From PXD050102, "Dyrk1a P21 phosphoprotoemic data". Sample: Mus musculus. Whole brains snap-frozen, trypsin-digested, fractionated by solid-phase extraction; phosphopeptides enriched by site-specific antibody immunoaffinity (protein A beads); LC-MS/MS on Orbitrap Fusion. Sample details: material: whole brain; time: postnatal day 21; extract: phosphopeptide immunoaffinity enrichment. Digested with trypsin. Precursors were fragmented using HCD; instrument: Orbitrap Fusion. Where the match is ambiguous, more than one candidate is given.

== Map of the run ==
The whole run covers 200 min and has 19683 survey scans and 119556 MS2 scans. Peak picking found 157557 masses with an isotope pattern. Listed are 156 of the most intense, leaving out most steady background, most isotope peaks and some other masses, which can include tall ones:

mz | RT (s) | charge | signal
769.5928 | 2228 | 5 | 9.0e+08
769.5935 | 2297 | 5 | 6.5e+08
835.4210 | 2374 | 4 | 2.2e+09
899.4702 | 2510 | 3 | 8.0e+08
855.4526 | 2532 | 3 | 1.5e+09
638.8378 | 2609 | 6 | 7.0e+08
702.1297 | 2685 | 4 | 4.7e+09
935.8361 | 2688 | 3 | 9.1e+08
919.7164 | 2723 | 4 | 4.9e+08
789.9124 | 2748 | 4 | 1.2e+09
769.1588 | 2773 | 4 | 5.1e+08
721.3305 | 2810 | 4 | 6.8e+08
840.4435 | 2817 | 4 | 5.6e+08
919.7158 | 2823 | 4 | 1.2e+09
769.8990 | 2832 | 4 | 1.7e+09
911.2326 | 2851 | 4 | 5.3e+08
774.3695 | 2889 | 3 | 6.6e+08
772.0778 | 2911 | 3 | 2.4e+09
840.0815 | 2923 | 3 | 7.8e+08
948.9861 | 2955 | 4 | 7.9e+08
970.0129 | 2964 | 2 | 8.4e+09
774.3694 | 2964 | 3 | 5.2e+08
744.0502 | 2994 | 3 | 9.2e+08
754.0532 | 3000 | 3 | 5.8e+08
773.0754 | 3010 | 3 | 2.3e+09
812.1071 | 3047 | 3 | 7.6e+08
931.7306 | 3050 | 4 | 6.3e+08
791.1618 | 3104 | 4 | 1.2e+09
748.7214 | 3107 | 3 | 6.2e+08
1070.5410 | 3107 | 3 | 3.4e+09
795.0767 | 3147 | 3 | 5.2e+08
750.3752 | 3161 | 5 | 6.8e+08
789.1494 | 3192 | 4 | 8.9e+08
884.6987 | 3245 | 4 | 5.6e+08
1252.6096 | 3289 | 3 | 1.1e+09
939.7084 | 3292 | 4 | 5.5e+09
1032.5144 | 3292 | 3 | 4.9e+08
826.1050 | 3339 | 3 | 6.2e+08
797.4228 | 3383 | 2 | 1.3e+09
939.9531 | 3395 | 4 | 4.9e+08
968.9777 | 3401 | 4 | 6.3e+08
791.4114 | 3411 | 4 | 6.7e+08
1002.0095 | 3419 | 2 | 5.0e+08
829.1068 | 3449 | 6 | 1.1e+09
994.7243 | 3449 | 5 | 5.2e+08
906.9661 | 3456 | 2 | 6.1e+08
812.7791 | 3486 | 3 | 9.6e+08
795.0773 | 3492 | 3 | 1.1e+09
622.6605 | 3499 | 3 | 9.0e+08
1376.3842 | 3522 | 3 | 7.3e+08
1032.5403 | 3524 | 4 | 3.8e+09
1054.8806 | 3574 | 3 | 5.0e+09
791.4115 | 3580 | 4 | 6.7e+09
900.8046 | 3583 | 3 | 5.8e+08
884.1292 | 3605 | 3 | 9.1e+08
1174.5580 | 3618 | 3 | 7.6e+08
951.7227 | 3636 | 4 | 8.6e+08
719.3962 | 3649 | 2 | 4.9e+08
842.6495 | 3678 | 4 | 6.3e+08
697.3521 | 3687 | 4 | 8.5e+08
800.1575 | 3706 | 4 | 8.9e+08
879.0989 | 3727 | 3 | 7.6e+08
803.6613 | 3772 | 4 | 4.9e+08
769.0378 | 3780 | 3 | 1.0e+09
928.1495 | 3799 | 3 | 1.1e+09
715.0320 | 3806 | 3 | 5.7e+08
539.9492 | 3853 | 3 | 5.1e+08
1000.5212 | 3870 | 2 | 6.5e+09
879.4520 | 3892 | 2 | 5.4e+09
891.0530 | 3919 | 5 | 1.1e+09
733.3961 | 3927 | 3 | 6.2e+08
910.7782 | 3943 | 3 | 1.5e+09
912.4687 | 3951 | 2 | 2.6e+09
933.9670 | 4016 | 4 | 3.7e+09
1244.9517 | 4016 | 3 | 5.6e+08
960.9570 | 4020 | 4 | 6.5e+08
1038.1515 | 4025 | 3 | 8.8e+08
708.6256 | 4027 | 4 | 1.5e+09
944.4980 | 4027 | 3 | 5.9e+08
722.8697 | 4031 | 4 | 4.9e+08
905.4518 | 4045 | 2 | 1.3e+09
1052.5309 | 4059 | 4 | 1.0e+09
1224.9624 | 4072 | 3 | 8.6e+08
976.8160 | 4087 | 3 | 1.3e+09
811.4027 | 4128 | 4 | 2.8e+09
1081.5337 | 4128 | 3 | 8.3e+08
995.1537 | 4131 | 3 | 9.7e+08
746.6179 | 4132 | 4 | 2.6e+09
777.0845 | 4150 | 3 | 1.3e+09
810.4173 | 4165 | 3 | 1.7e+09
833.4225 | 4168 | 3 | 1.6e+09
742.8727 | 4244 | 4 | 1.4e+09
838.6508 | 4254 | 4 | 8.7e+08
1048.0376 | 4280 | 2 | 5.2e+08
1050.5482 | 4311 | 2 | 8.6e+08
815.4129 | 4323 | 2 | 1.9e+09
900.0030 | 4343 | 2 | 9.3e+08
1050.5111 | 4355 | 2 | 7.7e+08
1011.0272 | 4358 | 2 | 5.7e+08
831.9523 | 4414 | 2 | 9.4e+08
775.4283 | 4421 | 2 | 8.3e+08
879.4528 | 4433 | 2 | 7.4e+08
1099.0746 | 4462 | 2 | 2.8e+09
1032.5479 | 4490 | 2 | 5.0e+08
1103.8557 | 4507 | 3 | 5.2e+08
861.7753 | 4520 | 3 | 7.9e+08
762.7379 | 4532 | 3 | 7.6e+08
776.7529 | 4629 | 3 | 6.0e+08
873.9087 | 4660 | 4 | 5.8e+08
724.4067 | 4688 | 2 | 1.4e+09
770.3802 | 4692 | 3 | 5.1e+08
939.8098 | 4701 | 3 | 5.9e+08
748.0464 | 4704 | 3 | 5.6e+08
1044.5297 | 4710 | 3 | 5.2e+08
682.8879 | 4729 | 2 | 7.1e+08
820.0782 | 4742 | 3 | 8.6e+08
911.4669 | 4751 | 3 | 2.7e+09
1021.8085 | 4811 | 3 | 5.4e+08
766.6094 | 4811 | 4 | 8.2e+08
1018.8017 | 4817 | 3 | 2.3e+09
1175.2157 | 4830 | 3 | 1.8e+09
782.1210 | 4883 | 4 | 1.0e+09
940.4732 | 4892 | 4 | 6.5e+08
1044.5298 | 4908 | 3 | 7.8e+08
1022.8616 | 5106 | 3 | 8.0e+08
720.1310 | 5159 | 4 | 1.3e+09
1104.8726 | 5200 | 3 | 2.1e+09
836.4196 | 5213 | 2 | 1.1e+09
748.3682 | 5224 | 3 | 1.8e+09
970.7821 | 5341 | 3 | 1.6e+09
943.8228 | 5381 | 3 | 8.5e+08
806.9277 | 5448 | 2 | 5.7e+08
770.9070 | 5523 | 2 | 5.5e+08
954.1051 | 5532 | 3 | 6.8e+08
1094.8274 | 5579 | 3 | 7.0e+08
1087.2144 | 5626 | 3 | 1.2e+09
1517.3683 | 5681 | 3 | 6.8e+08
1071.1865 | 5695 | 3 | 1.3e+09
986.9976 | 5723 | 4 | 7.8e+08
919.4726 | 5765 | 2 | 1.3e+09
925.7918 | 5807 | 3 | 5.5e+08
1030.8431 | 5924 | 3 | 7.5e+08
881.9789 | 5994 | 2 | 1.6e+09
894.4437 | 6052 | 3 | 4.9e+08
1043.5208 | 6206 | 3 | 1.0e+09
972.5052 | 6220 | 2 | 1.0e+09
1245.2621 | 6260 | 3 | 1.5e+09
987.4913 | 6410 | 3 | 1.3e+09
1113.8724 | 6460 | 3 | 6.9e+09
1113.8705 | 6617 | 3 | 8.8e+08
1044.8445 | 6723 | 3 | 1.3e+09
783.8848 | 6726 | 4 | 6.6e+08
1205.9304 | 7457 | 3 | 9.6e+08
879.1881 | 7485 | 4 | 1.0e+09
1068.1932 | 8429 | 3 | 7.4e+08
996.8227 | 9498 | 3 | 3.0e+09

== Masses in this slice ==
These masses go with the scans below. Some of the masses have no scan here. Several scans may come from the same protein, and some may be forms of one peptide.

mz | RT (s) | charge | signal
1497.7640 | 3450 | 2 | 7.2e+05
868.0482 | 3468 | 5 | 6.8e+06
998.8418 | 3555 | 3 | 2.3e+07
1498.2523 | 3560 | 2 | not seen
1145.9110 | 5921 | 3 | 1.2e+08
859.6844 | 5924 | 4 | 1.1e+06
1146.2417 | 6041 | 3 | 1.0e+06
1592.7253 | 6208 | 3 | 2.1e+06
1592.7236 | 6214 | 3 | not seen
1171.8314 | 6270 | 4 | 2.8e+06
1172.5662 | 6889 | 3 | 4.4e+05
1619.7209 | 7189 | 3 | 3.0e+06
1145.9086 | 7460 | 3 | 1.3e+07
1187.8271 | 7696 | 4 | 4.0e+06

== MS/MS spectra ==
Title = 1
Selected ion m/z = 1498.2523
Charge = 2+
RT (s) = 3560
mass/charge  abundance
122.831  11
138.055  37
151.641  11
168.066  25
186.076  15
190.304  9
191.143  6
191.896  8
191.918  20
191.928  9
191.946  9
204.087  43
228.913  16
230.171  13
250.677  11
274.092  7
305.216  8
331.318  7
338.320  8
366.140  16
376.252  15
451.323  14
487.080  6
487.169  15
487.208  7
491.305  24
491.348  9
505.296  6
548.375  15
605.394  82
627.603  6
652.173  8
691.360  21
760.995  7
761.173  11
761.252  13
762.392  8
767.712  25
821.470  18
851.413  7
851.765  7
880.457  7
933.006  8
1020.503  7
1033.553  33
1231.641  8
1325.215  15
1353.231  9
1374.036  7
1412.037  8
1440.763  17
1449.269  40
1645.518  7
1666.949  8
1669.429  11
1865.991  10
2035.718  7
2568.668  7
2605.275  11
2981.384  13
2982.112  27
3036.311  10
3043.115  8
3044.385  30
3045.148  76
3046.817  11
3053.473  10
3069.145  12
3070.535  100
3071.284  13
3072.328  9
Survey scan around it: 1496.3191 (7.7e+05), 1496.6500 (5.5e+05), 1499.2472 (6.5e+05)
Best hit: [+304.2071]-AEADASGNLTK[+304.2071]ES[+79.9663]PDTN[+0.9840]GPK[+304.2071], high, 90%
From: A-kinase anchor protein 12 (Akap12, Q9WTQ5)
Explained peaks: 605.394 = y3; 1449.269 = parent-H3PO4++; 1033.553 = y7; 691.360 = b4; 821.470 = y5; 548.375 = y2; 376.252 = b1; 451.323 = y1; 1666.949 = b11; 762.392 = b5; 933.006 = b13-H3PO4++; 305.216 = intact tag; 1020.503 = b8; 505.296 = b2

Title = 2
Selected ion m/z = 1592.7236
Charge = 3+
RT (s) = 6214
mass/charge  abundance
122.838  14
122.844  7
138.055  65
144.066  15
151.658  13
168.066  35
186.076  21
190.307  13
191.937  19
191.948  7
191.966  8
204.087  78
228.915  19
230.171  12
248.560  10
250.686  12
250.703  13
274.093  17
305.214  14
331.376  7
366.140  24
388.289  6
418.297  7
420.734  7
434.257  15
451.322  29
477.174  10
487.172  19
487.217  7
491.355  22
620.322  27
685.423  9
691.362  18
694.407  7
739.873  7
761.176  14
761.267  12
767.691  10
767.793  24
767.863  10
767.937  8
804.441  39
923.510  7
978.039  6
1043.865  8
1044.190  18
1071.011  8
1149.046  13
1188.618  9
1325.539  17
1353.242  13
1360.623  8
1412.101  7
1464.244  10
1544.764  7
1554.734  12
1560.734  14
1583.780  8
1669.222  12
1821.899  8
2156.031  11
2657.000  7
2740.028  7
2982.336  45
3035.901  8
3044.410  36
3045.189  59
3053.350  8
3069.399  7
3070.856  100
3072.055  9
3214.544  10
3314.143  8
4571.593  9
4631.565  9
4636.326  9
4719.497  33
Best hit: [+304.2071]-EADALPASTQEQDQAHGSSS[+79.9663]PEPAGSPSEGEGVSTWESFK[+304.2071], low, 55%; else [+304.2071]-EADALPASTQEQDQAHGSS[+79.9663]SPEPAGSPSEGEGVSTWESFK[+304.2071], very low, 10%; else [+304.2071]-EADALPAS[+79.9663]TQEQDQAHGSSSPEPAGSPSEGEGVSTWESFK[+304.2071], very low, 10%
From: A-kinase anchor protein 12 (Akap12, Q9WTQ5), if the peptide is right
Explained peaks, assuming the first: 804.441 = b5; 451.322 = y1; 620.322 = b3; 691.362 = b4; 434.257 = b1; 305.214 = intact tag; 1149.046 = b20-H3PO4++; 2156.031 = y18; 685.423 = y3; 1188.618 = y7; 1071.011 = b18++

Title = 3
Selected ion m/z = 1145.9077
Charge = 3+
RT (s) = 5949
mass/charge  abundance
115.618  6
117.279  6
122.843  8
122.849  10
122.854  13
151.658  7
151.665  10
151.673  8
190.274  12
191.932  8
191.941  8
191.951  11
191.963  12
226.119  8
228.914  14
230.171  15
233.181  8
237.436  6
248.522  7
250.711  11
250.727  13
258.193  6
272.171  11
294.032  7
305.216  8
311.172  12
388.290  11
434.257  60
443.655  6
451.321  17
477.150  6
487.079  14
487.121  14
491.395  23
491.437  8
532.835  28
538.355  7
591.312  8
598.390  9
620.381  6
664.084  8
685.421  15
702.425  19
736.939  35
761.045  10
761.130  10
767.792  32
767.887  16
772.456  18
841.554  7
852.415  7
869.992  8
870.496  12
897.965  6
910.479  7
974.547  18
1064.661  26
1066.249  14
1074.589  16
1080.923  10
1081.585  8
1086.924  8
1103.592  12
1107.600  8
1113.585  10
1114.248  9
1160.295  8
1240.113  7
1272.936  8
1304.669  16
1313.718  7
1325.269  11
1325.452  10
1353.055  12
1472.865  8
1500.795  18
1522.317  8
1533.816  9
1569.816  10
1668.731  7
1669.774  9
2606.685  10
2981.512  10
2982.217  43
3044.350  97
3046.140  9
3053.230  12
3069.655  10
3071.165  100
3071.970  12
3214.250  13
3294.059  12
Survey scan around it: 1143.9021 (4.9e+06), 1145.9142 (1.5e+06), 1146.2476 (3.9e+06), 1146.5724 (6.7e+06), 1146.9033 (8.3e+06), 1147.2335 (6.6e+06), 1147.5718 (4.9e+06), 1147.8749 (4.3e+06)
Best hit: [+304.2071]-EPTK[+304.2071]PLES[+79.9663]PTS[+79.9663]PVSNETTSSFK[+304.2071], high, 95%
From: A-kinase anchor protein 12 (Akap12, Q9WTQ5)
Explained peaks: 434.257 = b1; 736.939 = b8-H3PO4++; 532.835 = b4++; 1064.661 = b4; 702.425 = b7++; 974.547 = y6; 1500.795 = y11; 772.456 = y4; 451.321 = y1; 1304.669 = y9; 685.421 = y3; 1103.592 = y7; 1569.816 = y12-H3PO4; 598.390 = y2; 305.216 = intact tag; 1472.865 = b8-H3PO4; 841.554 = internal-PTK[+304.2071]PL

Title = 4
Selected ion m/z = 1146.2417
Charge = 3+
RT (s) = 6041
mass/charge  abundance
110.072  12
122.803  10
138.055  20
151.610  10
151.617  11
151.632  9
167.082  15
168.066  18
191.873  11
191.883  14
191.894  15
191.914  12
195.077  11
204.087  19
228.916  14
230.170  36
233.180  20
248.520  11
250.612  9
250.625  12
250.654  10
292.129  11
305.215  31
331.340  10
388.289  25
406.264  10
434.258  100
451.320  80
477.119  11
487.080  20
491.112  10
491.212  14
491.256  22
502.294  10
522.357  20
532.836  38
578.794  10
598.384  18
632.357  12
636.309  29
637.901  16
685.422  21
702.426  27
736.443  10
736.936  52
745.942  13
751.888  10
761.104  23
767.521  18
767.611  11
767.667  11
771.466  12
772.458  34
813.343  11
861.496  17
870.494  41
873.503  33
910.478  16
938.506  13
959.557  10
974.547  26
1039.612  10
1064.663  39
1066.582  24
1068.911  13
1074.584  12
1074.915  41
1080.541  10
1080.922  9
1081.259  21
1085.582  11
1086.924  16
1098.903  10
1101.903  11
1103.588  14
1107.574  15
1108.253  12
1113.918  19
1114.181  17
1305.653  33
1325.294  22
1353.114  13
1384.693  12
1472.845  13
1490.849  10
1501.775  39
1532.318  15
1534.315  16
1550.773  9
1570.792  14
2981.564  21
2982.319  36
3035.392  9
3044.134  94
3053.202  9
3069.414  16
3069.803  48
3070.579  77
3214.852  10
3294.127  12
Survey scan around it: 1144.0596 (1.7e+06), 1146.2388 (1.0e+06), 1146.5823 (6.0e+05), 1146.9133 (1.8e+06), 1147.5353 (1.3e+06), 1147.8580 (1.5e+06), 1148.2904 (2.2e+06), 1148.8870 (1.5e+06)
Relative to scan 3, the neutral mass is about 1.00 Da heavier. Shared peaks include scan 3's b4++, b7++, y1, y2, y3, y4, y6 and y7. Shifted by that mass: that scan's y9 to 1305.653, y11 to 1501.775.
Best hit: [+304.2071]-EPTK[+304.2071]PLESPT[+79.9663]S[+79.9663]PVSN[+0.9840]ETTSSFK[+304.2071], high, 90%
From: A-kinase anchor protein 12 (Akap12, Q9WTQ5)
Explained peaks: 434.258 = b1; 451.320 = y1; 736.936 = b8-H2O++; 1501.775 = y11; 1064.663 = b4; 532.836 = b4++; 772.458 = y4; 873.503 = y5; 1305.653 = y9; 305.215 = intact tag; 702.426 = b7++; 974.547 = y6; 685.422 = y3; 598.384 = y2; 637.901 = b6++; 1103.588 = y7; 1570.792 = y12-H3PO4; 745.942 = b8++; 632.357 = b3; 1085.582 = y7-H2O; 406.264 = a1

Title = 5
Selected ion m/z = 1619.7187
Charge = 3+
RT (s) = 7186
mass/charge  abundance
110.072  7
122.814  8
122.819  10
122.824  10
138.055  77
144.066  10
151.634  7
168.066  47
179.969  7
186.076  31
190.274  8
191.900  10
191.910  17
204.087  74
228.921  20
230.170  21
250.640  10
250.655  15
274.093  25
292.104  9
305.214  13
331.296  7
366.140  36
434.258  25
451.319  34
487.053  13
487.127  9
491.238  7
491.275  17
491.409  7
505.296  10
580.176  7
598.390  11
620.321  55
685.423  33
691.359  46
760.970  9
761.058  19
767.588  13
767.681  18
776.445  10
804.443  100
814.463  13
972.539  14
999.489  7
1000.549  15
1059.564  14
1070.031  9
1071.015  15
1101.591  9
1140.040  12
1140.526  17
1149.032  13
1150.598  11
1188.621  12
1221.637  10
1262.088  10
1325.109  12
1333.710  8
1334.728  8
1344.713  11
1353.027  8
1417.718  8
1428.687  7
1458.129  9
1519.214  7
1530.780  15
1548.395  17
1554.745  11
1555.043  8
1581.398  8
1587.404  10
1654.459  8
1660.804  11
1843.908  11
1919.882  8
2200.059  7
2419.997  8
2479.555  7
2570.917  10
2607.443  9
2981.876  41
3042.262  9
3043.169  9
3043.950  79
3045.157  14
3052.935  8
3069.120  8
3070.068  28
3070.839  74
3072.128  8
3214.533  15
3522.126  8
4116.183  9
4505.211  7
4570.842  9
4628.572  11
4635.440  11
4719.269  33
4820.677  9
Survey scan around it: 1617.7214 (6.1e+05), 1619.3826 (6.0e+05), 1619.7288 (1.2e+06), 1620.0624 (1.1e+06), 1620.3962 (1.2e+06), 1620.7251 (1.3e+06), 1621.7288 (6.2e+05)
Best hit: [+304.2071]-EADALPASTQEQDQAHGSSS[+79.9663]PEPAGS[+79.9663]PSEGEGVSTWESFK[+304.2071] selected as M+1, moderate, 80%; else [+304.2071]-EADALPASTQEQDQAHGSS[+79.9663]SPEPAGS[+79.9663]PSEGEGVSTWESFK[+304.2071] selected as M+1, very low, 15%
From: A-kinase anchor protein 12 (Akap12, Q9WTQ5)
Explained peaks, assuming the first: 804.443 = b5; 620.321 = b3; 691.359 = b4; 451.319 = y1; 685.423 = y3; 434.258 = b1; 1530.780 = y11; 1071.015 = b18++; 1000.549 = y5; 1059.564 = b8; 972.539 = b7; 1149.032 = b20-H3PO4++; 305.214 = intact tag; 814.463 = y4; 1188.621 = y7; 1344.713 = y9; 1660.804 = b13; 1843.908 = y14; 598.390 = y2; 1262.088 = b22-H3PO4++; 505.296 = b2; 776.445 = a5; 1101.591 = y6; 1458.129 = b26-H3PO4++; 1417.718 = b11; 110.072 = imm H

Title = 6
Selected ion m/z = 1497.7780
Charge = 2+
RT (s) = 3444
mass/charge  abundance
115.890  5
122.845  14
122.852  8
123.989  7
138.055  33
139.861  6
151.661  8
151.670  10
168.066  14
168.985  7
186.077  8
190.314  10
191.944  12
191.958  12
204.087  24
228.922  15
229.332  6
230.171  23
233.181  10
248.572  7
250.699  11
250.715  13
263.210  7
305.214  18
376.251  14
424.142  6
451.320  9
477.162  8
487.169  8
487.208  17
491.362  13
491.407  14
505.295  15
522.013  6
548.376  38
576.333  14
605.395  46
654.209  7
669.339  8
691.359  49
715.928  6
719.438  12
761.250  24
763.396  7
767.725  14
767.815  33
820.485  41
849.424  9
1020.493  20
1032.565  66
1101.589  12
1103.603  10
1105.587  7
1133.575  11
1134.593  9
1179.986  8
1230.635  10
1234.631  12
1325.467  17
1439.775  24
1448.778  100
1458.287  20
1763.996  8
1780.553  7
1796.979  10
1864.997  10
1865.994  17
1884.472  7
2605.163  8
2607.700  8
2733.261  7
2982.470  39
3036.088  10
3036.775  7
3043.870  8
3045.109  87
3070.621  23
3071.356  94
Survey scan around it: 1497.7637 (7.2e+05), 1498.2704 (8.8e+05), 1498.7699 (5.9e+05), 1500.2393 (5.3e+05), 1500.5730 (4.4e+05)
Against scan 1, the neutral mass is about 0.95 Da lighter. The peaks in common include scan 1's b1, b2, b4, b8, y1, y2 and y3.
Best hit: [+304.2071]-AEADASGNLTK[+304.2071]ES[+79.9663]PDTNGPK[+304.2071], very high, 99%
From: A-kinase anchor protein 12 (Akap12, Q9WTQ5)
Explained peaks: 1448.778 = parent-H3PO4++; 1032.565 = y7; 691.359 = b4; 605.395 = y3; 820.485 = y5; 548.376 = y2; 1020.493 = b8; 305.214 = intact tag; 1865.994 = b13-H3PO4 13C; 505.295 = b2; 376.251 = b1; 576.333 = b3; 719.438 = y4; 1101.589 = y8-H3PO4; 1234.631 = b10; 1133.575 = b9; 1864.997 = b13-H3PO4; 1103.603 = y16-H3PO4++; 1230.635 = y9-H3PO4; 849.424 = b6; 451.320 = y1; 1105.587 = a9

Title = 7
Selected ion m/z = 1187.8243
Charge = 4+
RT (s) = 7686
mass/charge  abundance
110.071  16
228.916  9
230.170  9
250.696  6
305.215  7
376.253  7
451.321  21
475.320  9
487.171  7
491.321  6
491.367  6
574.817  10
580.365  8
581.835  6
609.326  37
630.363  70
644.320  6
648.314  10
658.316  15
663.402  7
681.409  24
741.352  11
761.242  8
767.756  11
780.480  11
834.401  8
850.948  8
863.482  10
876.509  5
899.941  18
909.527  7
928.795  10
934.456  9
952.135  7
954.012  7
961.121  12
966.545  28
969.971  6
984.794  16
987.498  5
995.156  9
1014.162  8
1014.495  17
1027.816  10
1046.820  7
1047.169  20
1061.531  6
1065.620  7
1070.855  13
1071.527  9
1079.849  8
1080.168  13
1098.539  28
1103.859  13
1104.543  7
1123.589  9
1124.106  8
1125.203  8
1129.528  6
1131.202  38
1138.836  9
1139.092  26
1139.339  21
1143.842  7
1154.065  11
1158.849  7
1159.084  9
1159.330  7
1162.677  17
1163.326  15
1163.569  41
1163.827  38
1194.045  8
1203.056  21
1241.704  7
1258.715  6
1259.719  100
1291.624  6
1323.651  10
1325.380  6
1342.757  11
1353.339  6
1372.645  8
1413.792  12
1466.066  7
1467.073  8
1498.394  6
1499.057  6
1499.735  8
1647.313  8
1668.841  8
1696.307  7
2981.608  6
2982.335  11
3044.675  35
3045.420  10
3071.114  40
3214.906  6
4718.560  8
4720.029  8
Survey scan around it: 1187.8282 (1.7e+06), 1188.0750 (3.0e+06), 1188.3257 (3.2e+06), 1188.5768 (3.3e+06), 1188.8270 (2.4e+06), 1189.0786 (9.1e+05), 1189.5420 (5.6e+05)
Best hit: [+304.2071]-AVTSAEERS[+79.9663]PSWISASMTEPLEHAEGVAT[+79.9663]PPVGEVTEK[+304.2071], high, 90%; else [+304.2071]-AVTSAEERS[+79.9663]PSWIS[+79.9663]ASMTEPLEHAEGVATPPVGEVTEK[+304.2071], very low, 5%
From: A-kinase anchor protein 12 (Akap12, Q9WTQ5)
Explained peaks, assuming the first: 1259.719 = y9; 630.363 = y9++; 1163.569 = parent-H3PO4++++ 13C; 1163.827 = parent-H3PO4++++ 13C2; 609.326 = b9-H3PO4++; 966.545 = y6; 681.409 = y3; 451.321 = y1; 1203.056 = b19++; 899.941 = b13++; 1162.677 = y8; 110.071 = imm H; 984.794 = b24+++; 1163.326 = parent-H3PO4++++; 658.316 = b9++; 961.121 = b23+++; 1413.792 = y11-H3PO4; 780.480 = y4; 1154.065 = b19-H3PO4++; 1342.757 = y10-H3PO4; 741.352 = b11-H2O++; 863.482 = b6; 1323.651 = b22-H3PO4++; 1027.816 = b25+++; 574.817 = b8++; 475.320 = b2; 1079.849 = b27+++; 1194.045 = b19-H2O++; 834.401 = b12-H2O++; 1372.645 = b22++; 580.365 = y2; 850.948 = b13-H3PO4++; 376.253 = b1; 954.012 = y16-H3PO4++; 1046.820 = b26+++; 1241.704 = y9-H2O; 909.527 = y5; 1065.620 = y7; 1696.307 = b29-H3PO4++; 305.215 = intact tag; 663.402 = b4; 969.971 = b15-H2O++; 581.835 = y8++; 1129.528 = b18-H2O++

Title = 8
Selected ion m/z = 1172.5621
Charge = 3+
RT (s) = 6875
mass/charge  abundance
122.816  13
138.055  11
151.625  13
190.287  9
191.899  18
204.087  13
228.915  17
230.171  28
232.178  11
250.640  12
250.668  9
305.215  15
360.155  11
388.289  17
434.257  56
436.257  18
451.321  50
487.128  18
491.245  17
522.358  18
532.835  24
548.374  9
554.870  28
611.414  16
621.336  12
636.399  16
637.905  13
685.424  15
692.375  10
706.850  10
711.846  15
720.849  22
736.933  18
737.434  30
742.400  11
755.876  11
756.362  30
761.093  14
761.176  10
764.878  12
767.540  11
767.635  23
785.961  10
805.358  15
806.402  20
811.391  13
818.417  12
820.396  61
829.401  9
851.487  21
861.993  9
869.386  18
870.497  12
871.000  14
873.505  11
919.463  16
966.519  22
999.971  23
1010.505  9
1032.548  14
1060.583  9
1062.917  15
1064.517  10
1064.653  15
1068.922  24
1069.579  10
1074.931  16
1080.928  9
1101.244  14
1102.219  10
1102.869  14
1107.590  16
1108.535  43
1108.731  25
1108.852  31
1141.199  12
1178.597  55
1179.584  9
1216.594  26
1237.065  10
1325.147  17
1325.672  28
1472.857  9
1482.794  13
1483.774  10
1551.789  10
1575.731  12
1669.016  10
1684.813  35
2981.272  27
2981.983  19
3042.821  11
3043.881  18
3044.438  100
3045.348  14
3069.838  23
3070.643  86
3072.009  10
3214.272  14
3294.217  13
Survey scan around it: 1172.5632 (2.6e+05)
Best hit: [+304.2071]-EPTK[+304.2071]PLES[+79.9663]PTS[+79.9663]PVS[+79.9663]NETTSSFK[+304.2071], low, 45%; else [+304.2071]-EPTK[+304.2071]PLES[+79.9663]PTS[+79.9663]PVSNET[+79.9663]TSSFK[+304.2071], very low, 20%; else [+304.2071]-EPTK[+304.2071]PLES[+79.9663]PT[+79.9663]S[+79.9663]PVSNETTSSFK[+304.2071], very low, 10%
From: A-kinase anchor protein 12 (Akap12, Q9WTQ5), if the peptide is right
Explained peaks, assuming the first: 434.257 = b1; 451.321 = y1; 737.434 = b8-H3PO4++ 13C; 532.835 = b4++; 736.933 = b8-H3PO4++; 1064.653 = b4; 305.215 = intact tag; 685.424 = y3; 637.905 = b6++; 1482.794 = y11-H3PO4; 873.505 = y5; 1472.857 = b8-H3PO4

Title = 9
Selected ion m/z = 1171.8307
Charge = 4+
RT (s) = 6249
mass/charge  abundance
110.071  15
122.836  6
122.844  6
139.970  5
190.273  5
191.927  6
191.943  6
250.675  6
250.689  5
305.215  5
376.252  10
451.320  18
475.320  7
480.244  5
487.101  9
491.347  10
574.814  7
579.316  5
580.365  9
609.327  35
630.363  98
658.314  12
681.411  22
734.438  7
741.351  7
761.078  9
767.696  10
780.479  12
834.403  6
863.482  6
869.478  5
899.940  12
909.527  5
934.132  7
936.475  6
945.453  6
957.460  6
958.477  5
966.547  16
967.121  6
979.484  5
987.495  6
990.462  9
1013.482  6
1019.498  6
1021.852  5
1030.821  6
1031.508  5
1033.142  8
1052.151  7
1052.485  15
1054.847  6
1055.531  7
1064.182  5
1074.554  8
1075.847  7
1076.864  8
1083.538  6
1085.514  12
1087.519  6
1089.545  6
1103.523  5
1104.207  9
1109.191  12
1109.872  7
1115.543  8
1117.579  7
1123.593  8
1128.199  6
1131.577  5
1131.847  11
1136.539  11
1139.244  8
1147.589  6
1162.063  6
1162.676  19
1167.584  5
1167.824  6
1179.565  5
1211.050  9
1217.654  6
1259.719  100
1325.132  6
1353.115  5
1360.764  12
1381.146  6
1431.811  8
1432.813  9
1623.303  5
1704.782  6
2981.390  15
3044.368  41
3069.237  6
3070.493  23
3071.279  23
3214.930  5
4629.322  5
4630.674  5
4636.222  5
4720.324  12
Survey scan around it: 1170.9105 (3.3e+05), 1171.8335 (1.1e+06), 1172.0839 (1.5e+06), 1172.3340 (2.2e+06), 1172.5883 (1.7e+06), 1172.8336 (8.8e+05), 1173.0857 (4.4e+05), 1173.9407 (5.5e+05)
Against scan 7, this peptide measures about 63.97 Da lighter. The peaks in common include scan 7's y1, y2, y3, y4, y5, y6, y9 and y9++.
Best hit: [+304.2071]-AVTSAEERS[+79.9663]PSWISASM[+15.9949]TEPLEHAEGVATPPVGEVTEK[+304.2071], very high, 98%
From: A-kinase anchor protein 12 (Akap12, Q9WTQ5)
Explained peaks: 1259.719 = y9; 630.363 = y9++; 609.327 = b9-H3PO4++; 681.411 = y3; 451.320 = y1; 966.547 = y6; 1052.485 = b26+++ 13C; 110.071 = imm H; 899.940 = b13++; 1360.764 = y10; 658.314 = b9++; 780.479 = y4; 376.252 = b1; 1211.050 = b19++; 580.365 = y2; 1432.813 = y11 13C; 1431.811 = y11; 1033.142 = b25+++; 734.438 = b5; 475.320 = b2; 1052.151 = b26+++; 574.814 = b8++; 741.351 = b11-H2O++; 1704.782 = b29-NH3++; 1162.063 = b19-H3PO4++; 1013.482 = b16-H2O++; 1217.654 = b9-H3PO4; 863.482 = b6; 1167.584 = parent-NH3++++; 305.215 = intact tag; 579.316 = internal-PPVGEV; 1179.565 = y30+++; 480.244 = internal-PPVGE; 909.527 = y5

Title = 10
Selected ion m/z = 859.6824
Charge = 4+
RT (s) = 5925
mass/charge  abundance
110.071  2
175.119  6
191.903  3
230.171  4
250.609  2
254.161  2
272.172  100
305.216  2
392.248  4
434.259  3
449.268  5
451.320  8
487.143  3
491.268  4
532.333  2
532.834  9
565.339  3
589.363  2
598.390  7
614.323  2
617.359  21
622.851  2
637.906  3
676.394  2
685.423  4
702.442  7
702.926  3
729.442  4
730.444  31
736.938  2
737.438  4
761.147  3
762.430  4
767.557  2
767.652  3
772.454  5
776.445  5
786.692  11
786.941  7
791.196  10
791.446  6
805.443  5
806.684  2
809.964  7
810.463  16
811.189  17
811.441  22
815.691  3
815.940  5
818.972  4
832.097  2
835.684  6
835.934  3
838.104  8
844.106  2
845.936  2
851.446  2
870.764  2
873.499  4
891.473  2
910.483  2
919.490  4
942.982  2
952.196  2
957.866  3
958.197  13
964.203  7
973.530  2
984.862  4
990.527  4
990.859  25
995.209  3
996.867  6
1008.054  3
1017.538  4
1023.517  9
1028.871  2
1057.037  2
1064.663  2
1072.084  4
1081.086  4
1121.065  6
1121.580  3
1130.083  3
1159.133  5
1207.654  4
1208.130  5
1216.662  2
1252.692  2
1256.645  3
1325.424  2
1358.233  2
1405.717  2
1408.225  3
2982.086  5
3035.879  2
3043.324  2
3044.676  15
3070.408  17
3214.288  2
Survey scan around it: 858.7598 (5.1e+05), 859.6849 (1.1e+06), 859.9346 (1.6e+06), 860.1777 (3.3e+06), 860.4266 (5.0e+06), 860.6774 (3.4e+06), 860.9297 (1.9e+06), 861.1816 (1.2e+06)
Same neutral mass as scan 3, in a different charge state and at about the same time. Shared peaks include that scan's b1, b4, b4++, y1, y2, y3 and y4.
Best hit: [+304.2071]-EPTK[+304.2071]PLES[+79.9663]PTS[+79.9663]PVSNETTSSFK[+304.2071], moderate, 80%; else [+304.2071]-EPTK[+304.2071]PLES[+79.9663]PT[+79.9663]SPVSNETTSSFK[+304.2071], very low, 5%
From: A-kinase anchor protein 12 (Akap12, Q9WTQ5)
Explained peaks, assuming the first: 532.834 = b4++; 451.320 = y1; 598.390 = y2; 772.454 = y4; 685.423 = y3; 1017.538 = b13-H3PO4++; 873.499 = y5; 919.490 = b11-H3PO4++; 737.438 = b8-H3PO4++ 13C; 434.259 = b1; 835.934 = y13-H3PO4++; 637.906 = b6++; 736.938 = b8-H3PO4++; 1064.663 = b4; 305.216 = intact tag

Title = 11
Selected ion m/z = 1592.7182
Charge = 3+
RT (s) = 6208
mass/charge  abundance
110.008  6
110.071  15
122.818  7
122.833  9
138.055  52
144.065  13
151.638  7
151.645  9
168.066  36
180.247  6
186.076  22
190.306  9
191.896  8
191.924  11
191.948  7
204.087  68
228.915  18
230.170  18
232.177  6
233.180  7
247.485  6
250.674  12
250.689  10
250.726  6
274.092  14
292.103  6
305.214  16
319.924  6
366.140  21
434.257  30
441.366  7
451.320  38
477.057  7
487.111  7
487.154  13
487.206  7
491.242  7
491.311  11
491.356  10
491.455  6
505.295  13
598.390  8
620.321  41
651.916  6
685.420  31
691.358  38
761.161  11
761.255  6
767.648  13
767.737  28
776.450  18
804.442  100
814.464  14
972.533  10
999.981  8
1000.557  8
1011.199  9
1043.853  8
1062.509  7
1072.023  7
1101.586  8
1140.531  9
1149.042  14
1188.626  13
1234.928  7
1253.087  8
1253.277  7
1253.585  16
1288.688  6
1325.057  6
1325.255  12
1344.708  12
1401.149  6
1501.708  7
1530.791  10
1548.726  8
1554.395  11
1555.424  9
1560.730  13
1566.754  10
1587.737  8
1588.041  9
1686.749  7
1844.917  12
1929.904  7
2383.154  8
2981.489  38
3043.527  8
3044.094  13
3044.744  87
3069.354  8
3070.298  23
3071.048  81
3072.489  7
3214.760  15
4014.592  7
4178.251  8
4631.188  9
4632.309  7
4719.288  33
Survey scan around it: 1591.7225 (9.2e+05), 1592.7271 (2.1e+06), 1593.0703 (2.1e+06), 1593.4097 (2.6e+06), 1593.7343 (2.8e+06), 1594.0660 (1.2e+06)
Best hit: [+304.2071]-EADALPASTQEQDQAHGSSS[+79.9663]PEPAGSPSEGEGVSTWESFK[+304.2071], low, 40%; else [+304.2071]-EADALPAS[+79.9663]TQEQDQAHGSSSPEPAGSPSEGEGVSTWESFK[+304.2071], very low, 15%; else [+304.2071]-EADALPASTQEQDQAHGS[+79.9663]SSPEPAGSPSEGEGVSTWESFK[+304.2071], very low, 10%; else [+304.2071]-EADALPASTQEQDQAHGSS[+79.9663]SPEPAGSPSEGEGVSTWESFK[+304.2071], very low, 10%
From: A-kinase anchor protein 12 (Akap12, Q9WTQ5), if the peptide is right
Explained peaks, assuming the first: 804.442 = b5; 620.321 = b3; 691.358 = b4; 451.320 = y1; 685.420 = y3; 434.257 = b1; 776.450 = a5; 305.214 = intact tag; 110.071 = imm H; 814.464 = y4; 1149.042 = b20-H3PO4++; 1188.626 = y7; 505.295 = b2; 1344.708 = y9; 972.533 = b7; 1530.791 = y11; 1101.586 = y6; 598.390 = y2

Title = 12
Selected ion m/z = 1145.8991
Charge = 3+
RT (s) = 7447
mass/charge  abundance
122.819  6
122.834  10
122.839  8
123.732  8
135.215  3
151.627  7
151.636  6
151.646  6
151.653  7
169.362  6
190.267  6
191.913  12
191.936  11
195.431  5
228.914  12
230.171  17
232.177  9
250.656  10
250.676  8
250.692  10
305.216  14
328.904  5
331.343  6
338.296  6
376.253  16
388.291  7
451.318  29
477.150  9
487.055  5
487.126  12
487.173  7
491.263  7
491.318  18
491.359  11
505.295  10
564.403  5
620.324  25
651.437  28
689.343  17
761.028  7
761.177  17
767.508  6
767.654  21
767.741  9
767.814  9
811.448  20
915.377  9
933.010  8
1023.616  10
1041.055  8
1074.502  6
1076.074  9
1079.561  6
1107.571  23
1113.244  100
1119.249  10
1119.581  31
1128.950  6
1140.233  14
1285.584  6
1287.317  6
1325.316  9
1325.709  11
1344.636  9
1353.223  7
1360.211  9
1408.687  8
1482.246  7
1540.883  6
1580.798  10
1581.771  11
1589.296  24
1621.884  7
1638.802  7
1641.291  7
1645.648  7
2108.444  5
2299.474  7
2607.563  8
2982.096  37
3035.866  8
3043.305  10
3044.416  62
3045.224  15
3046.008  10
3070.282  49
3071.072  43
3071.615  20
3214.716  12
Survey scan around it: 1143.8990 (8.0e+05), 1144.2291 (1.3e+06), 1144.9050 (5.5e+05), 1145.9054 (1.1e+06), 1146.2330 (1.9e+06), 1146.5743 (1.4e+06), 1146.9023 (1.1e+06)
Best hit: [+304.2071]-AEDS[+79.9663]GAEQLASEIEPSREESWVSIK[+304.2071], very high, 99%
From: A-kinase anchor protein 12 (Akap12, Q9WTQ5)
Explained peaks: 1113.244 = parent-H3PO4+++; 451.318 = y1; 651.437 = y3; 620.324 = b3; 811.448 = y11++; 689.343 = b4-H3PO4; 376.253 = b1; 1140.233 = parent-NH3+++; 305.216 = intact tag; 505.295 = b2; 1023.616 = y6; 1076.074 = y16++; 915.377 = b6; 1408.687 = y22++; 1621.884 = y11; 1285.584 = b9; 1074.502 = b8-H3PO4; 564.403 = y2

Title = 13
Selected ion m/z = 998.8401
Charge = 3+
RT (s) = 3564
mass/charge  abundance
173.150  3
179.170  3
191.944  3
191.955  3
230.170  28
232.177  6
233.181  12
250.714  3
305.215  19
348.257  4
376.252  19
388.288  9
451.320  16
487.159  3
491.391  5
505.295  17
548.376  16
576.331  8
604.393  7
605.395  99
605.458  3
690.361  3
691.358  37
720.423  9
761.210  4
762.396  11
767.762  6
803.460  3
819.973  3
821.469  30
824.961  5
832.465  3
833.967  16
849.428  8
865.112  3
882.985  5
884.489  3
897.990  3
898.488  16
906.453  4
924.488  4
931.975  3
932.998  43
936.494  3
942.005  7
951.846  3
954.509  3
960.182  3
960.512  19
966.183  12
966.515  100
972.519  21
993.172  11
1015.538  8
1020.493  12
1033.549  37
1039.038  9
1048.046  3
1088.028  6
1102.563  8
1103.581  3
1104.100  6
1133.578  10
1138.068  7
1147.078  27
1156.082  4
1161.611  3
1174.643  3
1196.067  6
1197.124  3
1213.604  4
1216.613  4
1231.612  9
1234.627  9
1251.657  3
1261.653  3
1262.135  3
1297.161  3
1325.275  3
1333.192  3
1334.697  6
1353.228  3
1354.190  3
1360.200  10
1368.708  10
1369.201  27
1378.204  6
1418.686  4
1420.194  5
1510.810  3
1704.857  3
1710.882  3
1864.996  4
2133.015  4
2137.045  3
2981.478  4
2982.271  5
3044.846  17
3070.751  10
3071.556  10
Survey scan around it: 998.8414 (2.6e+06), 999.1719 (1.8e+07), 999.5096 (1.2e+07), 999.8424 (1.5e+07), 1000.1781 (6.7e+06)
Same neutral mass as scan 6, in a different charge state, but 2 min later. The peaks in common include scan 6's b4, b6, b8, b9, b10, y1, y2 and y3.
Best hit: [+304.2071]-AEADASGNLTK[+304.2071]ES[+79.9663]PDTNGPK[+304.2071], very high, 99%
From: A-kinase anchor protein 12 (Akap12, Q9WTQ5)
Explained peaks: 605.395 = y3; 932.998 = b13-H3PO4++; 691.358 = b4; 376.252 = b1; 305.215 = intact tag; 505.295 = b2; 898.488 = b12++; 833.967 = b11++; 548.376 = y2; 451.320 = y1; 1020.493 = b8; 966.183 = parent-H3PO4+++; 993.172 = parent-NH3+++; 762.396 = b5; 1133.578 = b9; 1039.038 = b15-H3PO4++; 1234.627 = b10; 849.428 = b6; 576.331 = b3; 1015.538 = y7-NH3; 1088.028 = b15++; 824.961 = b11-H2O++; 1216.613 = b10-H2O; 348.257 = a1; 1864.996 = b13-H3PO4; 906.453 = b7; 803.460 = y5-NH3

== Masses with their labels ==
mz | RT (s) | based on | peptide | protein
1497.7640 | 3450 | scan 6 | [+304.2071]-AEADASGNLTK[+304.2071]ES[+79.9663]PDTNGPK[+304.2071] | Akap12
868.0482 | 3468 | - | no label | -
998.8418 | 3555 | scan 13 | [+304.2071]-AEADASGNLTK[+304.2071]ES[+79.9663]PDTNGPK[+304.2071] | Akap12
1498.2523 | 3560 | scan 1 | [+304.2071]-AEADASGNLTK[+304.2071]ES[+79.9663]PDTN[+0.9840]GPK[+304.2071] | Akap12
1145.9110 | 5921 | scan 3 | [+304.2071]-EPTK[+304.2071]PLES[+79.9663]PTS[+79.9663]PVSNETTSSFK[+304.2071] | Akap12
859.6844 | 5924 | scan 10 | [+304.2071]-EPTK[+304.2071]PLES[+79.9663]PTS[+79.9663]PVSNETTSSFK[+304.2071] (site uncertain) | Akap12
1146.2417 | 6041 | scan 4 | [+304.2071]-EPTK[+304.2071]PLESPT[+79.9663]S[+79.9663]PVSN[+0.9840]ETTSSFK[+304.2071] | Akap12
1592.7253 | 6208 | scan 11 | [+304.2071]-EADALPASTQEQDQAHGSSS[+79.9663]PEPAGSPSEGEGVSTWESFK[+304.2071] (only a guess) | Akap12, if the peptide is right
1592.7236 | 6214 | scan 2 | [+304.2071]-EADALPASTQEQDQAHGSSS[+79.9663]PEPAGSPSEGEGVSTWESFK[+304.2071] (uncertain) | Akap12, if the peptide is right
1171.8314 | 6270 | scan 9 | [+304.2071]-AVTSAEERS[+79.9663]PSWISASM[+15.9949]TEPLEHAEGVATPPVGEVTEK[+304.2071] | Akap12
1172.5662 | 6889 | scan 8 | [+304.2071]-EPTK[+304.2071]PLES[+79.9663]PTS[+79.9663]PVS[+79.9663]NETTSSFK[+304.2071] (only a guess) | Akap12, if the peptide is right
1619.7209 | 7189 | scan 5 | [+304.2071]-EADALPASTQEQDQAHGSSS[+79.9663]PEPAGS[+79.9663]PSEGEGVSTWESFK[+304.2071] selected as M+1 (site uncertain) | Akap12
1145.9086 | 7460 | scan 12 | [+304.2071]-AEDS[+79.9663]GAEQLASEIEPSREESWVSIK[+304.2071] | Akap12
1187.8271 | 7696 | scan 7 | [+304.2071]-AVTSAEERS[+79.9663]PSWISASMTEPLEHAEGVAT[+79.9663]PPVGEVTEK[+304.2071] (site uncertain) | Akap12

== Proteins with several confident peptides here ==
- Scans 1, 3, 4, 5, 6, 7, 9, 10, 12 and 13: 5 peptides of A-kinase anchor protein 12 (Akap12, Q9WTQ5). These scans cover residues 263-284, 708-747, 764-788, 882-919 and 1633-1652 of its 1684 residues. Scans 2, 8 and 11 may belong here too.